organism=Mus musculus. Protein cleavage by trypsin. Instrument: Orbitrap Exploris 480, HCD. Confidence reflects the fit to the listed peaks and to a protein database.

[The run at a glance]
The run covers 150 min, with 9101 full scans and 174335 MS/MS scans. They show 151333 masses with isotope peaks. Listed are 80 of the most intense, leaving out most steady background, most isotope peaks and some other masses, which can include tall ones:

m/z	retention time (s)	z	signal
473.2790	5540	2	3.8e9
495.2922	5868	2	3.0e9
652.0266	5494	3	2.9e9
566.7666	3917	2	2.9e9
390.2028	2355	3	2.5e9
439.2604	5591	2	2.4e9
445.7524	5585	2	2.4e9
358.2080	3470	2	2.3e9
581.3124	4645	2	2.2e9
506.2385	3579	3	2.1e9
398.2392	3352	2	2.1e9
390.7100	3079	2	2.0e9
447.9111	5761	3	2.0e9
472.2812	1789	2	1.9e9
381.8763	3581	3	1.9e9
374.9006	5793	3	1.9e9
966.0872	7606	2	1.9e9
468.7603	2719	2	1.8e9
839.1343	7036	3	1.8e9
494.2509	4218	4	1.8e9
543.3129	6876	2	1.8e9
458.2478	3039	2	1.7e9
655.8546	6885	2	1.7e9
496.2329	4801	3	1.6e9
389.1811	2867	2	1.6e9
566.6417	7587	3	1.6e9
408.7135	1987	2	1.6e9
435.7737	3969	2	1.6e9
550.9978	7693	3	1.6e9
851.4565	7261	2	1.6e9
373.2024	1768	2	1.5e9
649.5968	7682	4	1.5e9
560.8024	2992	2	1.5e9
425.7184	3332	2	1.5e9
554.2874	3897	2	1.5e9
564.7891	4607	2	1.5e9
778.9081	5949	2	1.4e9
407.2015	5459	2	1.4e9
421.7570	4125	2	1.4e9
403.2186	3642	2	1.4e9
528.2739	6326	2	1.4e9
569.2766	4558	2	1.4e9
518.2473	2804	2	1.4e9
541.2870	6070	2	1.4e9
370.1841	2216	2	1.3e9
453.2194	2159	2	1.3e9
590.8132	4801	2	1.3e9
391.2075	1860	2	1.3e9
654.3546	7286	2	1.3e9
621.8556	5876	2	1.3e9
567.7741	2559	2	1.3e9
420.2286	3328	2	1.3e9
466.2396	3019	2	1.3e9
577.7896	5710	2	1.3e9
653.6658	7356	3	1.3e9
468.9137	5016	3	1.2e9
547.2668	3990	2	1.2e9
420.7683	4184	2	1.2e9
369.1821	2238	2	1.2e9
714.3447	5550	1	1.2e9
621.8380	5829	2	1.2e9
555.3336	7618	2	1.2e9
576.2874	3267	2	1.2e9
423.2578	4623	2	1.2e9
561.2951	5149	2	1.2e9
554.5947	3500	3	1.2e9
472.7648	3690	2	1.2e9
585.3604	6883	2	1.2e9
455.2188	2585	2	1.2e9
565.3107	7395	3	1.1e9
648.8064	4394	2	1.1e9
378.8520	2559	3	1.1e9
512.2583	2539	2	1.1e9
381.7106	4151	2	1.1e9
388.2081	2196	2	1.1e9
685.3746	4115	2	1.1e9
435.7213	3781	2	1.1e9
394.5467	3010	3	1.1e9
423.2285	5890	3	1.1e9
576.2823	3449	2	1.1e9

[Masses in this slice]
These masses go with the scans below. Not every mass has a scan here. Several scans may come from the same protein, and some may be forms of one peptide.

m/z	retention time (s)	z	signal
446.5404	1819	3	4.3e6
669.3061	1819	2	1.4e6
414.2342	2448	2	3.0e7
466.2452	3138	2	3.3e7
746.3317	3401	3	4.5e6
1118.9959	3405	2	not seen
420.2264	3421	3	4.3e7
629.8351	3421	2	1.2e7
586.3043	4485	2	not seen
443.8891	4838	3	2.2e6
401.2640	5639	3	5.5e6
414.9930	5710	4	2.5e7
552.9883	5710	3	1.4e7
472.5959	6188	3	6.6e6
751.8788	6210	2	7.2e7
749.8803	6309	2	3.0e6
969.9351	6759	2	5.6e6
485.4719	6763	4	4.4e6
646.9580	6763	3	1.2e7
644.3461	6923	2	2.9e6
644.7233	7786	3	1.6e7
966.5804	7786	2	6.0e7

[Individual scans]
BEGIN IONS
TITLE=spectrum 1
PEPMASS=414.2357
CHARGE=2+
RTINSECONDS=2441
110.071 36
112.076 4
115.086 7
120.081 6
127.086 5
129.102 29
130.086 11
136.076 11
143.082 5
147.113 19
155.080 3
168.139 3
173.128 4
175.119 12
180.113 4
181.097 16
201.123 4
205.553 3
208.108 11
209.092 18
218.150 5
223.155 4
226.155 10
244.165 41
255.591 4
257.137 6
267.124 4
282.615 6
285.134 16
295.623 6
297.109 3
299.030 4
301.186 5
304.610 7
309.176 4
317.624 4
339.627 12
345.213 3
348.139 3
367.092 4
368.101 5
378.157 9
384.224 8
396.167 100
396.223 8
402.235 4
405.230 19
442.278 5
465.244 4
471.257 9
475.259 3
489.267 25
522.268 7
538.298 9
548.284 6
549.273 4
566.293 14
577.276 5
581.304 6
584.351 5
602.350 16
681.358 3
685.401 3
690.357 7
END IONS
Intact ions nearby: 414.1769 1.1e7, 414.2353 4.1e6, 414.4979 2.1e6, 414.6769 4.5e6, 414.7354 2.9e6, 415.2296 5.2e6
Possible peptides:
#1 QPLSGTPK: high
Ion assignments: [(129.102, "y1-H2O"), (130.086, "y1-NH3"), (147.113, "y1"), (208.108, "b2-H2O"), (209.092, "b2-NH3"), (226.155, "y2-H2O"), (244.165, "y2"), (345.213, "y3"), (384.224, "y4-H2O"), (402.235, "y4"), (405.230, "parent-H2O++"), (465.244, "b5-H2O"), (471.257, "y5-H2O"), (489.267, "y5"), (566.293, "b6-H2O"), (602.350, "y6"), (681.358, "b7")]

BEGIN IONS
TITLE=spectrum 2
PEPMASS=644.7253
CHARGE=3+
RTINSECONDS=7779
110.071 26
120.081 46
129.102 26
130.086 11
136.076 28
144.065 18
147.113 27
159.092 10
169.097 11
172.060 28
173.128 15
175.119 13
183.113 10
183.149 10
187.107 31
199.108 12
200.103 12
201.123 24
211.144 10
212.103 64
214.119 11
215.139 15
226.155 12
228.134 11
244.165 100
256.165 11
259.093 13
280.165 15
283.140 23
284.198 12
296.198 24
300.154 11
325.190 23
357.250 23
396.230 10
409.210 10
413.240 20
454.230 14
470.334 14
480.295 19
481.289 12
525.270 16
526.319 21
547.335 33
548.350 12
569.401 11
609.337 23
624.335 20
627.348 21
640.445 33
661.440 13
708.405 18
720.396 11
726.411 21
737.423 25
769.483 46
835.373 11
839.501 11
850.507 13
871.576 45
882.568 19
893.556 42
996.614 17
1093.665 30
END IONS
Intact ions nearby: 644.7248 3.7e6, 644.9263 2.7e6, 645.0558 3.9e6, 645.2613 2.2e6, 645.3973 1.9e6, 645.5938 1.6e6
Possible peptides:
#1 VTIAQGGVLPNIQ[Deamidated]AVLLPK: high
Ion assignments: [(129.102, "y1-H2O"), (130.086, "y1-NH3"), (147.113, "y1"), (173.128, "a2"), (183.113, "b2-H2O"), (201.123, "b2"), (214.119, "int. GGV"), (226.155, "y2-H2O"), (244.165, "y2"), (284.198, "int. AVL"), (296.198, "b3-H2O"), (300.154, "int. Q[Deamidated]AV"), (325.190, "int. LPN"), (357.250, "y3"), (413.240, "int. IQ[Deamidated]AV"), (454.230, "int. PNIQ[Deamidated]"), (470.334, "y4"), (525.270, "int. PNIQ[Deamidated]A"), (547.335, "y10++"), (569.401, "y5"), (609.337, "b7-H2O"), (624.335, "int. PNIQ[Deamidated]AV"), (627.348, "b7"), (640.445, "y6"), (708.405, "b8-H2O"), (726.411, "b8"), (769.483, "y7"), (839.501, "b9"), (882.568, "y8"), (996.614, "y9"), (1093.665, "y10")]

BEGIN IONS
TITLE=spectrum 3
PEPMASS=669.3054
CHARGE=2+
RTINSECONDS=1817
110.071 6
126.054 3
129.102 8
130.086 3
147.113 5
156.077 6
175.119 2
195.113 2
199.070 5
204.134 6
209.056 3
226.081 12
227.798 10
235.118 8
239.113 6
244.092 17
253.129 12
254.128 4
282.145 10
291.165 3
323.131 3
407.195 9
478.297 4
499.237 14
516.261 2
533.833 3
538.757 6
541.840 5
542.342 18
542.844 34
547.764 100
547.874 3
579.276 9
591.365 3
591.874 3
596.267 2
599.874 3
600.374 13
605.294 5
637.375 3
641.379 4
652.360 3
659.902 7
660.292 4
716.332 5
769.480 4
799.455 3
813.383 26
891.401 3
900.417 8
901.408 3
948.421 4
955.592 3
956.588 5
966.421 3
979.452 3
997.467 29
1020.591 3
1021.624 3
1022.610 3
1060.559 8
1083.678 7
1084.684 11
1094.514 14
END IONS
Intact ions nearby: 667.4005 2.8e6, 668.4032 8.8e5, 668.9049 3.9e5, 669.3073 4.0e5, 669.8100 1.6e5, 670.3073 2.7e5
Possible peptides:
#1 ENPPSPHSNSSGK: high
Ion assignments: [(110.071, "imm H"), (129.102, "y1-H2O"), (130.086, "y1-NH3"), (147.113, "y1"), (195.113, "int. PP"), (204.134, "y2"), (226.081, "b2-H2O"), (235.118, "int. PH"), (244.092, "b2"), (282.145, "int. PPS"), (291.165, "y3"), (323.131, "b3-H2O"), (407.195, "y8++"), (499.237, "y10++"), (538.757, "y11-H2O++"), (547.764, "y11++"), (579.276, "y6"), (716.332, "y7"), (813.383, "y8"), (900.417, "y9"), (979.452, "y10-H2O"), (997.467, "y10"), (1094.514, "y11")]

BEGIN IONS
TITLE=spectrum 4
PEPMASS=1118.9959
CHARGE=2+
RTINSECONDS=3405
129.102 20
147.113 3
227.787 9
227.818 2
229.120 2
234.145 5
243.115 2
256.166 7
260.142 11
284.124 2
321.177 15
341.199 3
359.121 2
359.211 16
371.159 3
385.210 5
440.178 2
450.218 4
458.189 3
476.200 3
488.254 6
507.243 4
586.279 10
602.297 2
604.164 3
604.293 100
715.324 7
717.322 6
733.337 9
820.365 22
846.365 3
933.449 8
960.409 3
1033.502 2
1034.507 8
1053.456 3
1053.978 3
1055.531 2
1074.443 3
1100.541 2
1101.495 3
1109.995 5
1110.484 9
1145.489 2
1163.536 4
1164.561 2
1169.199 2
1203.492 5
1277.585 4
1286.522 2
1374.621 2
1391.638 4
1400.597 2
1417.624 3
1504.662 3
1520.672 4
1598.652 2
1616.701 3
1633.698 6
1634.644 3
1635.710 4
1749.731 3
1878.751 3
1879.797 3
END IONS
Possible peptides:
#1 MKVENDENNETLSEPGESSK: high
Ion assignments: [(129.102, "y1-H2O"), (147.113, "y1"), (229.120, "int. VE"), (234.145, "y2"), (243.115, "b2-NH3"), (260.142, "b2"), (284.124, "int. EPG"), (321.177, "y3"), (341.199, "b3-H2O"), (359.121, "int. END"), (359.211, "b3"), (371.159, "int. SEPG"), (450.218, "y4"), (458.189, "int. VEND"), (488.254, "b4"), (507.243, "y5"), (586.279, "y6-H2O"), (602.297, "b5"), (604.293, "y6"), (715.324, "y7-H2O"), (717.322, "b6"), (733.337, "y7"), (820.365, "y8"), (846.365, "b7"), (933.449, "y9"), (960.409, "b8"), (1034.507, "y10"), (1074.443, "b9"), (1109.995, "parent-H2O++"), (1110.484, "parent-NH3++"), (1163.536, "y11"), (1203.492, "b10"), (1277.585, "y12"), (1286.522, "b11-H2O"), (1391.638, "y13"), (1400.597, "b12-NH3"), (1417.624, "b12"), (1504.662, "b13"), (1520.672, "y14"), (1633.698, "b14"), (1635.710, "y15"), (1749.731, "y16")]

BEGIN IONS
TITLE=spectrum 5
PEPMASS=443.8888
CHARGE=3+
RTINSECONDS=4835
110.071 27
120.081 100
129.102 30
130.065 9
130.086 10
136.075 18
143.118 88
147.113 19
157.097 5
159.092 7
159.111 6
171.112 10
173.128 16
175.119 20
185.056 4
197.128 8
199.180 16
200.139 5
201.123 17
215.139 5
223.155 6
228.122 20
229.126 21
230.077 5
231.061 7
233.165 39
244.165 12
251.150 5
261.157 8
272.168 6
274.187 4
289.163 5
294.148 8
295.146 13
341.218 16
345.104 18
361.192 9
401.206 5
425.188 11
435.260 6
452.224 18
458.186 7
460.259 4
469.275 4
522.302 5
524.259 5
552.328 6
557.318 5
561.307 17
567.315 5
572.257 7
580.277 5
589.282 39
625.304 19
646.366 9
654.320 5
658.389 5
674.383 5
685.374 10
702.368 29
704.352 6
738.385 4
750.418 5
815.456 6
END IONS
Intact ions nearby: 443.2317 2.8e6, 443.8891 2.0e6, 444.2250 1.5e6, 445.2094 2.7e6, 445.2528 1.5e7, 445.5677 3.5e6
Possible peptides:
#1 GIDDNLLHYNR: high
Ion assignments: [(110.071, "imm H"), (136.075, "imm Y"), (143.118, "a2"), (171.112, "b2"), (175.119, "y1"), (289.163, "y2"), (295.146, "y4++"), (341.218, "int. NLL"), (345.104, "int. DDN"), (452.224, "y3"), (458.186, "int. IDDN"), (572.257, "y4-NH3"), (580.277, "y9++"), (589.282, "y4"), (702.368, "y5"), (815.456, "y6")]

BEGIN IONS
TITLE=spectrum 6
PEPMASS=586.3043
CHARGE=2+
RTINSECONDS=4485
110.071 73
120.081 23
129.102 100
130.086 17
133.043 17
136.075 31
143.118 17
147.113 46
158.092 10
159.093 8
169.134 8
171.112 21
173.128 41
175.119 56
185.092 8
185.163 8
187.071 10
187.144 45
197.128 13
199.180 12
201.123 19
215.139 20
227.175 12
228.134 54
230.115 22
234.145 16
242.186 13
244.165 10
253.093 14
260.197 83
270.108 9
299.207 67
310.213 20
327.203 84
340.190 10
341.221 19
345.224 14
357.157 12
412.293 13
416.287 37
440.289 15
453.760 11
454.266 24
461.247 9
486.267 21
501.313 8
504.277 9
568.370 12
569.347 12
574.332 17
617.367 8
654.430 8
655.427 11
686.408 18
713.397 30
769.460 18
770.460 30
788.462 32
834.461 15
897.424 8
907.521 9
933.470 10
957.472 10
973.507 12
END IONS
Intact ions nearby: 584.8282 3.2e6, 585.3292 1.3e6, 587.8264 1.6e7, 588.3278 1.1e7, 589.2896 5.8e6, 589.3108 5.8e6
Possible peptides:
#1 C[Carbamidomethyl]PVEPELISK: medium
#2 TLEDPDLNVR: very low
The evidence is split between these peptides.
Ion assignments (best match): [(129.102, "y1-H2O"), (130.086, "y1-NH3"), (133.043, "a1"), (147.113, "y1"), (234.145, "y2"), (357.157, "b3"), (686.408, "y6")]

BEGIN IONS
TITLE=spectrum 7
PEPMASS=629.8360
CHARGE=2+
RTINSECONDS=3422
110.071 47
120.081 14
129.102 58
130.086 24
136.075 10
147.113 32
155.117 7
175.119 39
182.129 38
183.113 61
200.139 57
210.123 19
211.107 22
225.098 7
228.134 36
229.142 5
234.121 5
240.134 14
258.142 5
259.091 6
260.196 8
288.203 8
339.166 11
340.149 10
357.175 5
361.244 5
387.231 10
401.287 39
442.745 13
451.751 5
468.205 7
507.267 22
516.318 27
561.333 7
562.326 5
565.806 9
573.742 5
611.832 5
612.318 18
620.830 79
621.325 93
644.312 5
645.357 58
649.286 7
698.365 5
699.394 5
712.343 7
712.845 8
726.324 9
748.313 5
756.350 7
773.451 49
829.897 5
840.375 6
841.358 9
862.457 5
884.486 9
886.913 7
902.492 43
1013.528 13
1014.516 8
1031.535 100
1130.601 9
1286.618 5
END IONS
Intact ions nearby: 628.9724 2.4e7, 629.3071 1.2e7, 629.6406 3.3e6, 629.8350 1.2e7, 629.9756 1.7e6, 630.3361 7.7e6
Possible peptides:
#1 QVEEKEDLLR: high
Ion assignments: [(175.119, "y1"), (200.139, "a2"), (210.123, "b2-H2O"), (211.107, "b2-NH3"), (228.134, "b2"), (240.134, "int. EK-H2O"), (258.142, "int. EK"), (259.091, "int. EE"), (288.203, "y2"), (339.166, "b3-H2O"), (340.149, "b3-NH3"), (357.175, "b3"), (387.231, "y6++"), (401.287, "y3"), (442.745, "y7-H2O++"), (451.751, "y7++"), (468.205, "b4-H2O"), (507.267, "y8-H2O++"), (516.318, "y4"), (565.806, "y9++"), (620.830, "parent-H2O++"), (621.325, "parent-NH3++"), (645.357, "y5"), (726.324, "b6-NH3"), (773.451, "y6"), (840.375, "b7-H2O"), (841.358, "b7-NH3"), (884.486, "y7-H2O"), (902.492, "y7"), (1013.528, "y8-H2O"), (1014.516, "y8-NH3"), (1031.535, "y8"), (1130.601, "y9")]

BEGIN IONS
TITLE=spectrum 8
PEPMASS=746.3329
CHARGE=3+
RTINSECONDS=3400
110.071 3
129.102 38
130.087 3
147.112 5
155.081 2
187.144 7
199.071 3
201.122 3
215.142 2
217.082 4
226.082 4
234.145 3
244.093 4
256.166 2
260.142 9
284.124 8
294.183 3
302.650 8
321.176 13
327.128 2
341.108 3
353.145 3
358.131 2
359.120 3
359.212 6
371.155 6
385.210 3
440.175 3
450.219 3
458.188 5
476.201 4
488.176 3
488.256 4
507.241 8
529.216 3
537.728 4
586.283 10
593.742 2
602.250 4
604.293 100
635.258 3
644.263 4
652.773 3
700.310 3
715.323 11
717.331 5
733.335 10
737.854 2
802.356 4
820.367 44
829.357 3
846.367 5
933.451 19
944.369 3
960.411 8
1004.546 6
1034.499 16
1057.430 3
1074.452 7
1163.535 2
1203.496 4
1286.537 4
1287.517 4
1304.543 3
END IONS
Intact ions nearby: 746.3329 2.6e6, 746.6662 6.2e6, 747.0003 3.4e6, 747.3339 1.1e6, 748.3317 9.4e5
The same neutral mass as scan 4, in a different charge state and at about the same time. Shared peaks include scan 4's y4, y5, y6, y7, y8, y9, y10 and y11.
Possible peptides:
#1 MKVENDENNETLSEPGESSK: high
Ion assignments: [(129.102, "y1-H2O"), (130.087, "y1-NH3"), (147.112, "y1"), (155.081, "int. PG"), (199.071, "int. SE-H2O"), (201.122, "int. LS"), (217.082, "int. SE"), (226.082, "int. EN-H2O"), (234.145, "y2"), (244.093, "int. EN"), (260.142, "b2"), (284.124, "int. EPG"), (302.650, "y6++"), (321.176, "y3"), (341.108, "int. END-H2O"), (359.120, "int. END"), (359.212, "b3"), (371.155, "int. SEPG"), (450.219, "y4"), (458.188, "int. VEND"), (488.256, "b4"), (507.241, "y5"), (529.216, "b9-NH3++"), (537.728, "b9++"), (586.283, "y6-H2O"), (593.742, "b10-NH3++"), (602.250, "b10++"), (604.293, "y6"), (644.263, "b11-NH3++"), (652.773, "b11++"), (715.323, "y7-H2O"), (733.335, "y7"), (802.356, "y8-H2O"), (820.367, "y8"), (846.367, "b7"), (933.451, "y9"), (960.411, "b8"), (1034.499, "y10"), (1057.430, "b9-NH3"), (1074.452, "b9"), (1163.535, "y11"), (1203.496, "b10"), (1286.537, "b11-H2O"), (1287.517, "b11-NH3"), (1304.543, "b11")]

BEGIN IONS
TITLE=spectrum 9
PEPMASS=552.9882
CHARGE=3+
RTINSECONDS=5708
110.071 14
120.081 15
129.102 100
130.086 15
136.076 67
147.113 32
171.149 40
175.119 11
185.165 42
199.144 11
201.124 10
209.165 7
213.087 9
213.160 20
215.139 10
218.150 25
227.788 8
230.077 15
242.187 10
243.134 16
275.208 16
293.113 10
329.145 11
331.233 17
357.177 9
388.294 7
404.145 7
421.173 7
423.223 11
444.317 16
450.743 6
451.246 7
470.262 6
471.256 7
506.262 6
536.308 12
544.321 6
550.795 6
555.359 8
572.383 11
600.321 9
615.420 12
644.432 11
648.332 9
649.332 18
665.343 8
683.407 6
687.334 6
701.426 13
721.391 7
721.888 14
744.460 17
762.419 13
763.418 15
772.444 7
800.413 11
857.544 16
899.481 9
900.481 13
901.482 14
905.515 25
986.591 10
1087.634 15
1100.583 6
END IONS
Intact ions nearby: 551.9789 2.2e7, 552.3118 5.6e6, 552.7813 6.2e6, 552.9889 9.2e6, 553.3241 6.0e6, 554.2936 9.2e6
Possible peptides:
#1 IKNDVTELENLIKK: high
Ion assignments: [(129.102, "y1-H2O"), (130.086, "y1-NH3"), (147.113, "y1"), (242.187, "b2"), (275.208, "y2"), (329.145, "int. NDV"), (357.177, "int. LEN"), (388.294, "y3"), (470.262, "int. LENL"), (471.256, "b4"), (544.321, "y9++"), (615.420, "y5"), (744.460, "y6"), (772.444, "y13++"), (800.413, "b7"), (857.544, "y7"), (986.591, "y8"), (1087.634, "y9")]

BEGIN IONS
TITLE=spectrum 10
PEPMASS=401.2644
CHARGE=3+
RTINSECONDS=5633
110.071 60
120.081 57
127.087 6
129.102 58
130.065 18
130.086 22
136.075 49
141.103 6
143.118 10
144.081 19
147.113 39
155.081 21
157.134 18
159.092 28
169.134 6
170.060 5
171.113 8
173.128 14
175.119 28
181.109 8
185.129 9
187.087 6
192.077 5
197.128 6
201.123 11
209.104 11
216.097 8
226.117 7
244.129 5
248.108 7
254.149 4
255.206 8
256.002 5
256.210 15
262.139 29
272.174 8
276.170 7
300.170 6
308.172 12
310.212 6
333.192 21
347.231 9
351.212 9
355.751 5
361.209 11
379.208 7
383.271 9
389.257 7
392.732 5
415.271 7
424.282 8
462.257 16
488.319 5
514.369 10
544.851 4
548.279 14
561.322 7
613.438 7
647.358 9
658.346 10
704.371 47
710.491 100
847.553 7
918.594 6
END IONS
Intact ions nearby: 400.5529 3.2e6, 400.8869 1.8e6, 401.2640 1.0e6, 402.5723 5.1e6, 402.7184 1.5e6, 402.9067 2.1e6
Possible peptides:
#1 LAVAHPVLLLR: high
Ion assignments: [(110.071, "imm H"), (157.134, "a2"), (175.119, "y1"), (185.129, "b2"), (308.172, "int. VAH"), (310.212, "int. PVL"), (347.231, "y6-NH3++"), (355.751, "y6++"), (379.208, "int. AVAH"), (424.282, "y7++"), (514.369, "y4"), (544.851, "y10++"), (613.438, "y5"), (710.491, "y6"), (847.553, "y7"), (918.594, "y8")]

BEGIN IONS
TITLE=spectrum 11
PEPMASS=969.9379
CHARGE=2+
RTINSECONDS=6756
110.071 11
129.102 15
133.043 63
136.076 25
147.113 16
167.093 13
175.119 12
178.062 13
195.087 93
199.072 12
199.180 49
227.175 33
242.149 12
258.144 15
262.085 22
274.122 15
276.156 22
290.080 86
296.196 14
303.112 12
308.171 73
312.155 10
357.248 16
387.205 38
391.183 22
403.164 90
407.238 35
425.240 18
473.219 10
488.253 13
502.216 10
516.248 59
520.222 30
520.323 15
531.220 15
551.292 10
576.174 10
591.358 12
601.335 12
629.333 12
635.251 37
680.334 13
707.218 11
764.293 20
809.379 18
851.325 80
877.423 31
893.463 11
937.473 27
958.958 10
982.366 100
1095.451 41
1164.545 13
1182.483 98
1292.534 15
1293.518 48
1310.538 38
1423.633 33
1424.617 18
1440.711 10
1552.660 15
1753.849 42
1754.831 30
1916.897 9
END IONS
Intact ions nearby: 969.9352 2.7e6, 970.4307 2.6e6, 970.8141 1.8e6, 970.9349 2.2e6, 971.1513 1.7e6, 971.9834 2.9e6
Possible peptides:
#1 LLC[Carbamidomethyl]ELQSIMSEDEDEK: high
Ion assignments: [(129.102, "y1-H2O"), (133.043, "imm C(cam)"), (147.113, "y1"), (199.180, "a2"), (227.175, "b2"), (242.149, "int. LQ"), (258.144, "y2-H2O"), (262.085, "int. C[Carbamidomethyl]E-CO"), (274.122, "int. LC[Carbamidomethyl]"), (276.156, "y2"), (290.080, "int. C[Carbamidomethyl]E"), (387.205, "b3"), (391.183, "y3"), (403.164, "int. LC[Carbamidomethyl]E"), (488.253, "a4"), (502.216, "y4-H2O"), (516.248, "b4"), (520.222, "y4"), (531.220, "int. C[Carbamidomethyl]ELQ"), (601.335, "a5"), (629.333, "b5"), (635.251, "y5"), (764.293, "y6"), (851.325, "y7"), (982.366, "y8"), (1095.451, "y9"), (1182.483, "y10"), (1292.534, "y11-H2O"), (1293.518, "y11-NH3"), (1310.538, "y11"), (1423.633, "y12"), (1552.660, "y13")]
Another precursor seems to contribute: GHIVLAGMNVYPSEFENIKEEYNVR [z=3] - y1 175.119, b2 195.087, b3 308.171, b4 407.238, b5 520.323, y4 551.292, b6 591.358, y5 680.334, y6 809.379, b9 893.463, y7 937.473, y11 1440.711, y15 1916.897

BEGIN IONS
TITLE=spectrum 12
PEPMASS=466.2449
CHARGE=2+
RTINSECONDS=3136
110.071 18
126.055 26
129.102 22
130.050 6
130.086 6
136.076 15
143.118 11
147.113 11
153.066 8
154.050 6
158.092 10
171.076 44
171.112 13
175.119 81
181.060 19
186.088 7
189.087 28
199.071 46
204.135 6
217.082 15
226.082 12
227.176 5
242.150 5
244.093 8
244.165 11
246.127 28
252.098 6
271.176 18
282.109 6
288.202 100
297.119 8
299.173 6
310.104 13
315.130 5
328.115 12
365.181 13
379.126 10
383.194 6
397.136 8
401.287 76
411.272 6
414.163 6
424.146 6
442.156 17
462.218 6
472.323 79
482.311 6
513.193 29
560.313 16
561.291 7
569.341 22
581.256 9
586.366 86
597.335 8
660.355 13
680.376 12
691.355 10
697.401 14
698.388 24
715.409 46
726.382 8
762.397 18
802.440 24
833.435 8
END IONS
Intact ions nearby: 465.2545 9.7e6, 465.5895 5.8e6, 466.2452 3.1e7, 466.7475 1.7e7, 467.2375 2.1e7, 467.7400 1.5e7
Possible peptides:
#1 ESENAIIR: high
Ion assignments: [(158.092, "y1-NH3"), (175.119, "y1"), (186.088, "int. NA"), (189.087, "a2"), (199.071, "b2-H2O"), (217.082, "b2"), (226.082, "int. EN-H2O"), (227.176, "int. II"), (244.093, "int. EN"), (271.176, "y2-NH3"), (288.202, "y2"), (297.119, "int. ENA-H2O"), (299.173, "int. NAI"), (315.130, "int. ENA"), (328.115, "b3-H2O"), (401.287, "y3"), (442.156, "b4-H2O"), (472.323, "y4"), (513.193, "b5-H2O"), (569.341, "y5-NH3"), (586.366, "y5"), (697.401, "y6-H2O"), (698.388, "y6-NH3"), (715.409, "y6"), (802.440, "y7")]
Another precursor seems to contribute: VAAMSVAQR [z=2] - b2 171.112, b3 242.150, y5 560.313, y6 691.355, y7 762.397

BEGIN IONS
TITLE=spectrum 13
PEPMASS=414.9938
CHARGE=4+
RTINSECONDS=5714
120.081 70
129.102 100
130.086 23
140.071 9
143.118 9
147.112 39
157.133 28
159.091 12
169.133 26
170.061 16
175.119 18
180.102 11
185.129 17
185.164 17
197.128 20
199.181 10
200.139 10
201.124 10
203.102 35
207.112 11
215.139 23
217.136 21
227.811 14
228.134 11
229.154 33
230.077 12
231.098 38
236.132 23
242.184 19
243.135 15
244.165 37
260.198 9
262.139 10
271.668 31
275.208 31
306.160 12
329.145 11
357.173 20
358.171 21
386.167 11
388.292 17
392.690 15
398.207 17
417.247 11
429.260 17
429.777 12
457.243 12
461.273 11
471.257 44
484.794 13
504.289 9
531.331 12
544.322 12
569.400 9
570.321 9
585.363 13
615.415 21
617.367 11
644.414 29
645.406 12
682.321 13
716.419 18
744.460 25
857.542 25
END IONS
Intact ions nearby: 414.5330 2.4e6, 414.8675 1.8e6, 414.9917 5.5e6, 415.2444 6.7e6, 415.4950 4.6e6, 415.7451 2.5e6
Same neutral mass as scan 9, at another charge and at about the same time. The peaks in common include that scan's b4, y1, y2, y3, y5, y6, y7 and y9++.
Possible peptides:
#1 IKNDVTELENLIKK: high
Ion assignments: [(129.102, "y1-H2O"), (130.086, "y1-NH3"), (147.112, "y1"), (236.132, "b4++"), (242.184, "b2"), (275.208, "y2"), (329.145, "int. NDV"), (358.171, "int. KND"), (388.292, "y3"), (457.243, "int. KNDV"), (471.257, "b4"), (484.794, "y8-H2O++"), (504.289, "b13+++"), (544.322, "y9++"), (570.321, "b5"), (615.415, "y5"), (744.460, "y6"), (857.542, "y7")]

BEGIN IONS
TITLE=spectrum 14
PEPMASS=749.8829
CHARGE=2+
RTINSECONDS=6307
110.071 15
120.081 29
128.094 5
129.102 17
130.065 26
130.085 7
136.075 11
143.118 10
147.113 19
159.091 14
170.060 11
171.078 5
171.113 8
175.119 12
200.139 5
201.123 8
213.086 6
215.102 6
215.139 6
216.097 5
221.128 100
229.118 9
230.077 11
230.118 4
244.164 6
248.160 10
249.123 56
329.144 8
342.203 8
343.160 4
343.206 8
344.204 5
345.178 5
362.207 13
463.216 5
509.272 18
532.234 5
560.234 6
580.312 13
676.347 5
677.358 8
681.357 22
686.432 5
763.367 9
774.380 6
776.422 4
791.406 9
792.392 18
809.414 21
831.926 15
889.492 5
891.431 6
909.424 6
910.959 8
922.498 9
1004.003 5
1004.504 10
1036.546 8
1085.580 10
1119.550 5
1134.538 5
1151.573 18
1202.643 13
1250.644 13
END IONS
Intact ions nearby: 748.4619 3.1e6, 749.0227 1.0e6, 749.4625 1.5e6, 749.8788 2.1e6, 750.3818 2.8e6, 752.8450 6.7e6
Possible peptides:
#1 TFVDNIQTAFNTK: high
Ion assignments: [(120.081, "imm F"), (129.102, "y1-H2O"), (130.085, "y1-NH3"), (147.113, "y1"), (215.102, "int. VD"), (216.097, "int. NT"), (221.128, "a2"), (230.077, "int. DN"), (248.160, "y2"), (249.123, "b2"), (329.144, "int. VDN"), (343.160, "int. DNI"), (345.178, "y3-NH3"), (362.207, "y3"), (463.216, "b4"), (509.272, "y4"), (560.234, "b5-NH3"), (580.312, "y5"), (681.357, "y6"), (791.406, "y7-H2O"), (792.392, "y7-NH3"), (809.414, "y7"), (922.498, "y8"), (1036.546, "y9"), (1119.550, "b10-H2O"), (1134.538, "y10-NH3"), (1151.573, "y10"), (1250.644, "y11")]

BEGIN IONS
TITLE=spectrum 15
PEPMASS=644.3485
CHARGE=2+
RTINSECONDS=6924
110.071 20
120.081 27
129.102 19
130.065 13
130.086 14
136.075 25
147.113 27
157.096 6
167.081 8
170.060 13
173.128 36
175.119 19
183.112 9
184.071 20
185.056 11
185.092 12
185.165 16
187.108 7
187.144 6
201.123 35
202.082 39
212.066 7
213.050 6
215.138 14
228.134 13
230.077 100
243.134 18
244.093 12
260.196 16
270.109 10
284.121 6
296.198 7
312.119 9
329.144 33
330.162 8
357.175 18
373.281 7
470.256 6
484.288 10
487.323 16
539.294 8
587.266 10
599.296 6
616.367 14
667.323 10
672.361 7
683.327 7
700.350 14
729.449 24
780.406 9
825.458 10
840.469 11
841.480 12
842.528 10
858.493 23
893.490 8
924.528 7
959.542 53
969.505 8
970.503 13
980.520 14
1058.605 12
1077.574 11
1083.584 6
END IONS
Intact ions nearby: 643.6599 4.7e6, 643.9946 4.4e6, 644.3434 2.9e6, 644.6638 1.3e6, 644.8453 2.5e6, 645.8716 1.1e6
Possible peptides:
#1 NDVTELENLIK: fairly high
Ion assignments: [(129.102, "y1-H2O"), (130.086, "y1-NH3"), (147.113, "y1"), (173.128, "int. VT-CO"), (183.112, "int. VT-H2O"), (201.123, "int. VT"), (202.082, "a2"), (212.066, "b2-H2O"), (213.050, "b2-NH3"), (215.138, "int. EL-CO"), (228.134, "int. NL"), (230.077, "b2"), (243.134, "int. EL"), (244.093, "int. EN"), (260.196, "y2"), (312.119, "b3-NH3"), (329.144, "b3"), (357.175, "int. LEN"), (373.281, "y3"), (487.323, "y4"), (616.367, "y5"), (729.449, "y6"), (858.493, "y7"), (959.542, "y8"), (1058.605, "y9")]

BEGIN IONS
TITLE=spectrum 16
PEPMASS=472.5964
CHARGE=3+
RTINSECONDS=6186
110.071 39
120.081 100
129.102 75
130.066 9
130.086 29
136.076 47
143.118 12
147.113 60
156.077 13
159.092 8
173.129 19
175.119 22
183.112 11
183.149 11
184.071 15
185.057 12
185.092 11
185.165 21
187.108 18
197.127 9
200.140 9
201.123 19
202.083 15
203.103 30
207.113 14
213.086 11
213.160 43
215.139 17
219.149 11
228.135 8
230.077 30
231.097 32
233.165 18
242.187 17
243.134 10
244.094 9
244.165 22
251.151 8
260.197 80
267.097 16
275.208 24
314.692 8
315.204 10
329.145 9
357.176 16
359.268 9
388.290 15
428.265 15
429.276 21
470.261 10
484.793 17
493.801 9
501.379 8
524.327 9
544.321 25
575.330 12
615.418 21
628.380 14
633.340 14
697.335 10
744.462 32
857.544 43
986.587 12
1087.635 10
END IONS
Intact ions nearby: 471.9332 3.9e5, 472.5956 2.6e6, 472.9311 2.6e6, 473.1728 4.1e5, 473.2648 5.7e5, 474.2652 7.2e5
Compared with scan 15, this peptide measures about 128.08 Da heavier. Recurring here: that scan's b2, b3 and y1. Moved by the same mass: that scan's y2 to 388.290 (y3 here), y3 to 501.379 (y4 here), y4 to 615.418 (y5 here), y5 to 744.462 (y6 here), y6 to 857.544 (y7 here).
Possible peptides:
#1 NDVTELENLIKK: high
Ion assignments: [(129.102, "y1-H2O"), (130.086, "y1-NH3"), (147.113, "y1"), (202.083, "a2"), (230.077, "b2"), (275.208, "y2"), (329.145, "b3"), (357.176, "int. LEN"), (388.290, "y3"), (429.276, "y7++"), (470.261, "int. LENL"), (484.793, "y8-H2O++"), (493.801, "y8++"), (501.379, "y4"), (544.321, "y9++"), (615.418, "y5"), (744.462, "y6"), (857.544, "y7"), (986.587, "y8"), (1087.635, "y9")]

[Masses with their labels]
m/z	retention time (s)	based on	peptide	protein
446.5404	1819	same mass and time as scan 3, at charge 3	ENPPSPHSNSSGK	Sfr1
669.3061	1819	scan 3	ENPPSPHSNSSGK	Sfr1
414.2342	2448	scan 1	QPLSGTPK	Sfr1
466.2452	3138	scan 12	ESENAIIR	Sfr1
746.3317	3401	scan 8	MKVENDENNETLSEPGESSK	Sfr1
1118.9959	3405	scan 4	MKVENDENNETLSEPGESSK	Sfr1
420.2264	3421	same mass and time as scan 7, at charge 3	QVEEKEDLLR	Sfr1
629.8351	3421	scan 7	QVEEKEDLLR	Sfr1
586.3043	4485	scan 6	C[Carbamidomethyl]PVEPELISK (uncertain)	Ints1, if the peptide is right
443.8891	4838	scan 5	GIDDNLLHYNR	Sfr1
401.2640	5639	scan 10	LAVAHPVLLLR	Ints1
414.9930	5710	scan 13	IKNDVTELENLIKK	Sfr1
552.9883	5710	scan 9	IKNDVTELENLIKK	Sfr1
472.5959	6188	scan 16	NDVTELENLIKK	Sfr1
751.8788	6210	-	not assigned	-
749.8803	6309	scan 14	TFVDNIQTAFNTK	Ints1
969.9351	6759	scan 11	LLC[Carbamidomethyl]ELQSIMSEDEDEK	Sfr1
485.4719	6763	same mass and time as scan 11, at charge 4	LLC[Carbamidomethyl]ELQSIMSEDEDEK	Sfr1
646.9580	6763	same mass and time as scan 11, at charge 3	LLC[Carbamidomethyl]ELQSIMSEDEDEK	Sfr1
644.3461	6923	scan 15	NDVTELENLIK	Sfr1
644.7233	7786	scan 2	VTIAQGGVLPNIQ[Deamidated]AVLLPK	Hist2h2aa1 (or a close relative)
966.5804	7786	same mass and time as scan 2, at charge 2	VTIAQGGVLPNIQ[Deamidated]AVLLPK	Hist2h2aa1 (or a close relative)

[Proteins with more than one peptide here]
- Scans 1, 3, 4, 5, 7, 8, 9, 11, 12, 13, 15 and 16: 10 peptides of Swi5-dependent recombination DNA repair protein 1 homolog (Sfr1, Q8BP27). These scans cover residues 111-131, 151-170, 215-222, 235-244, 254-267, 275-290 and 301-311 of its 319 residues.
- Scans 10 and 14: 2 peptides of Integrator complex subunit 1 (Ints1, Q6P4S8). These scans cover residues 248-260 and 1874-1884 of its 2195 residues. Scan 6 may belong here too.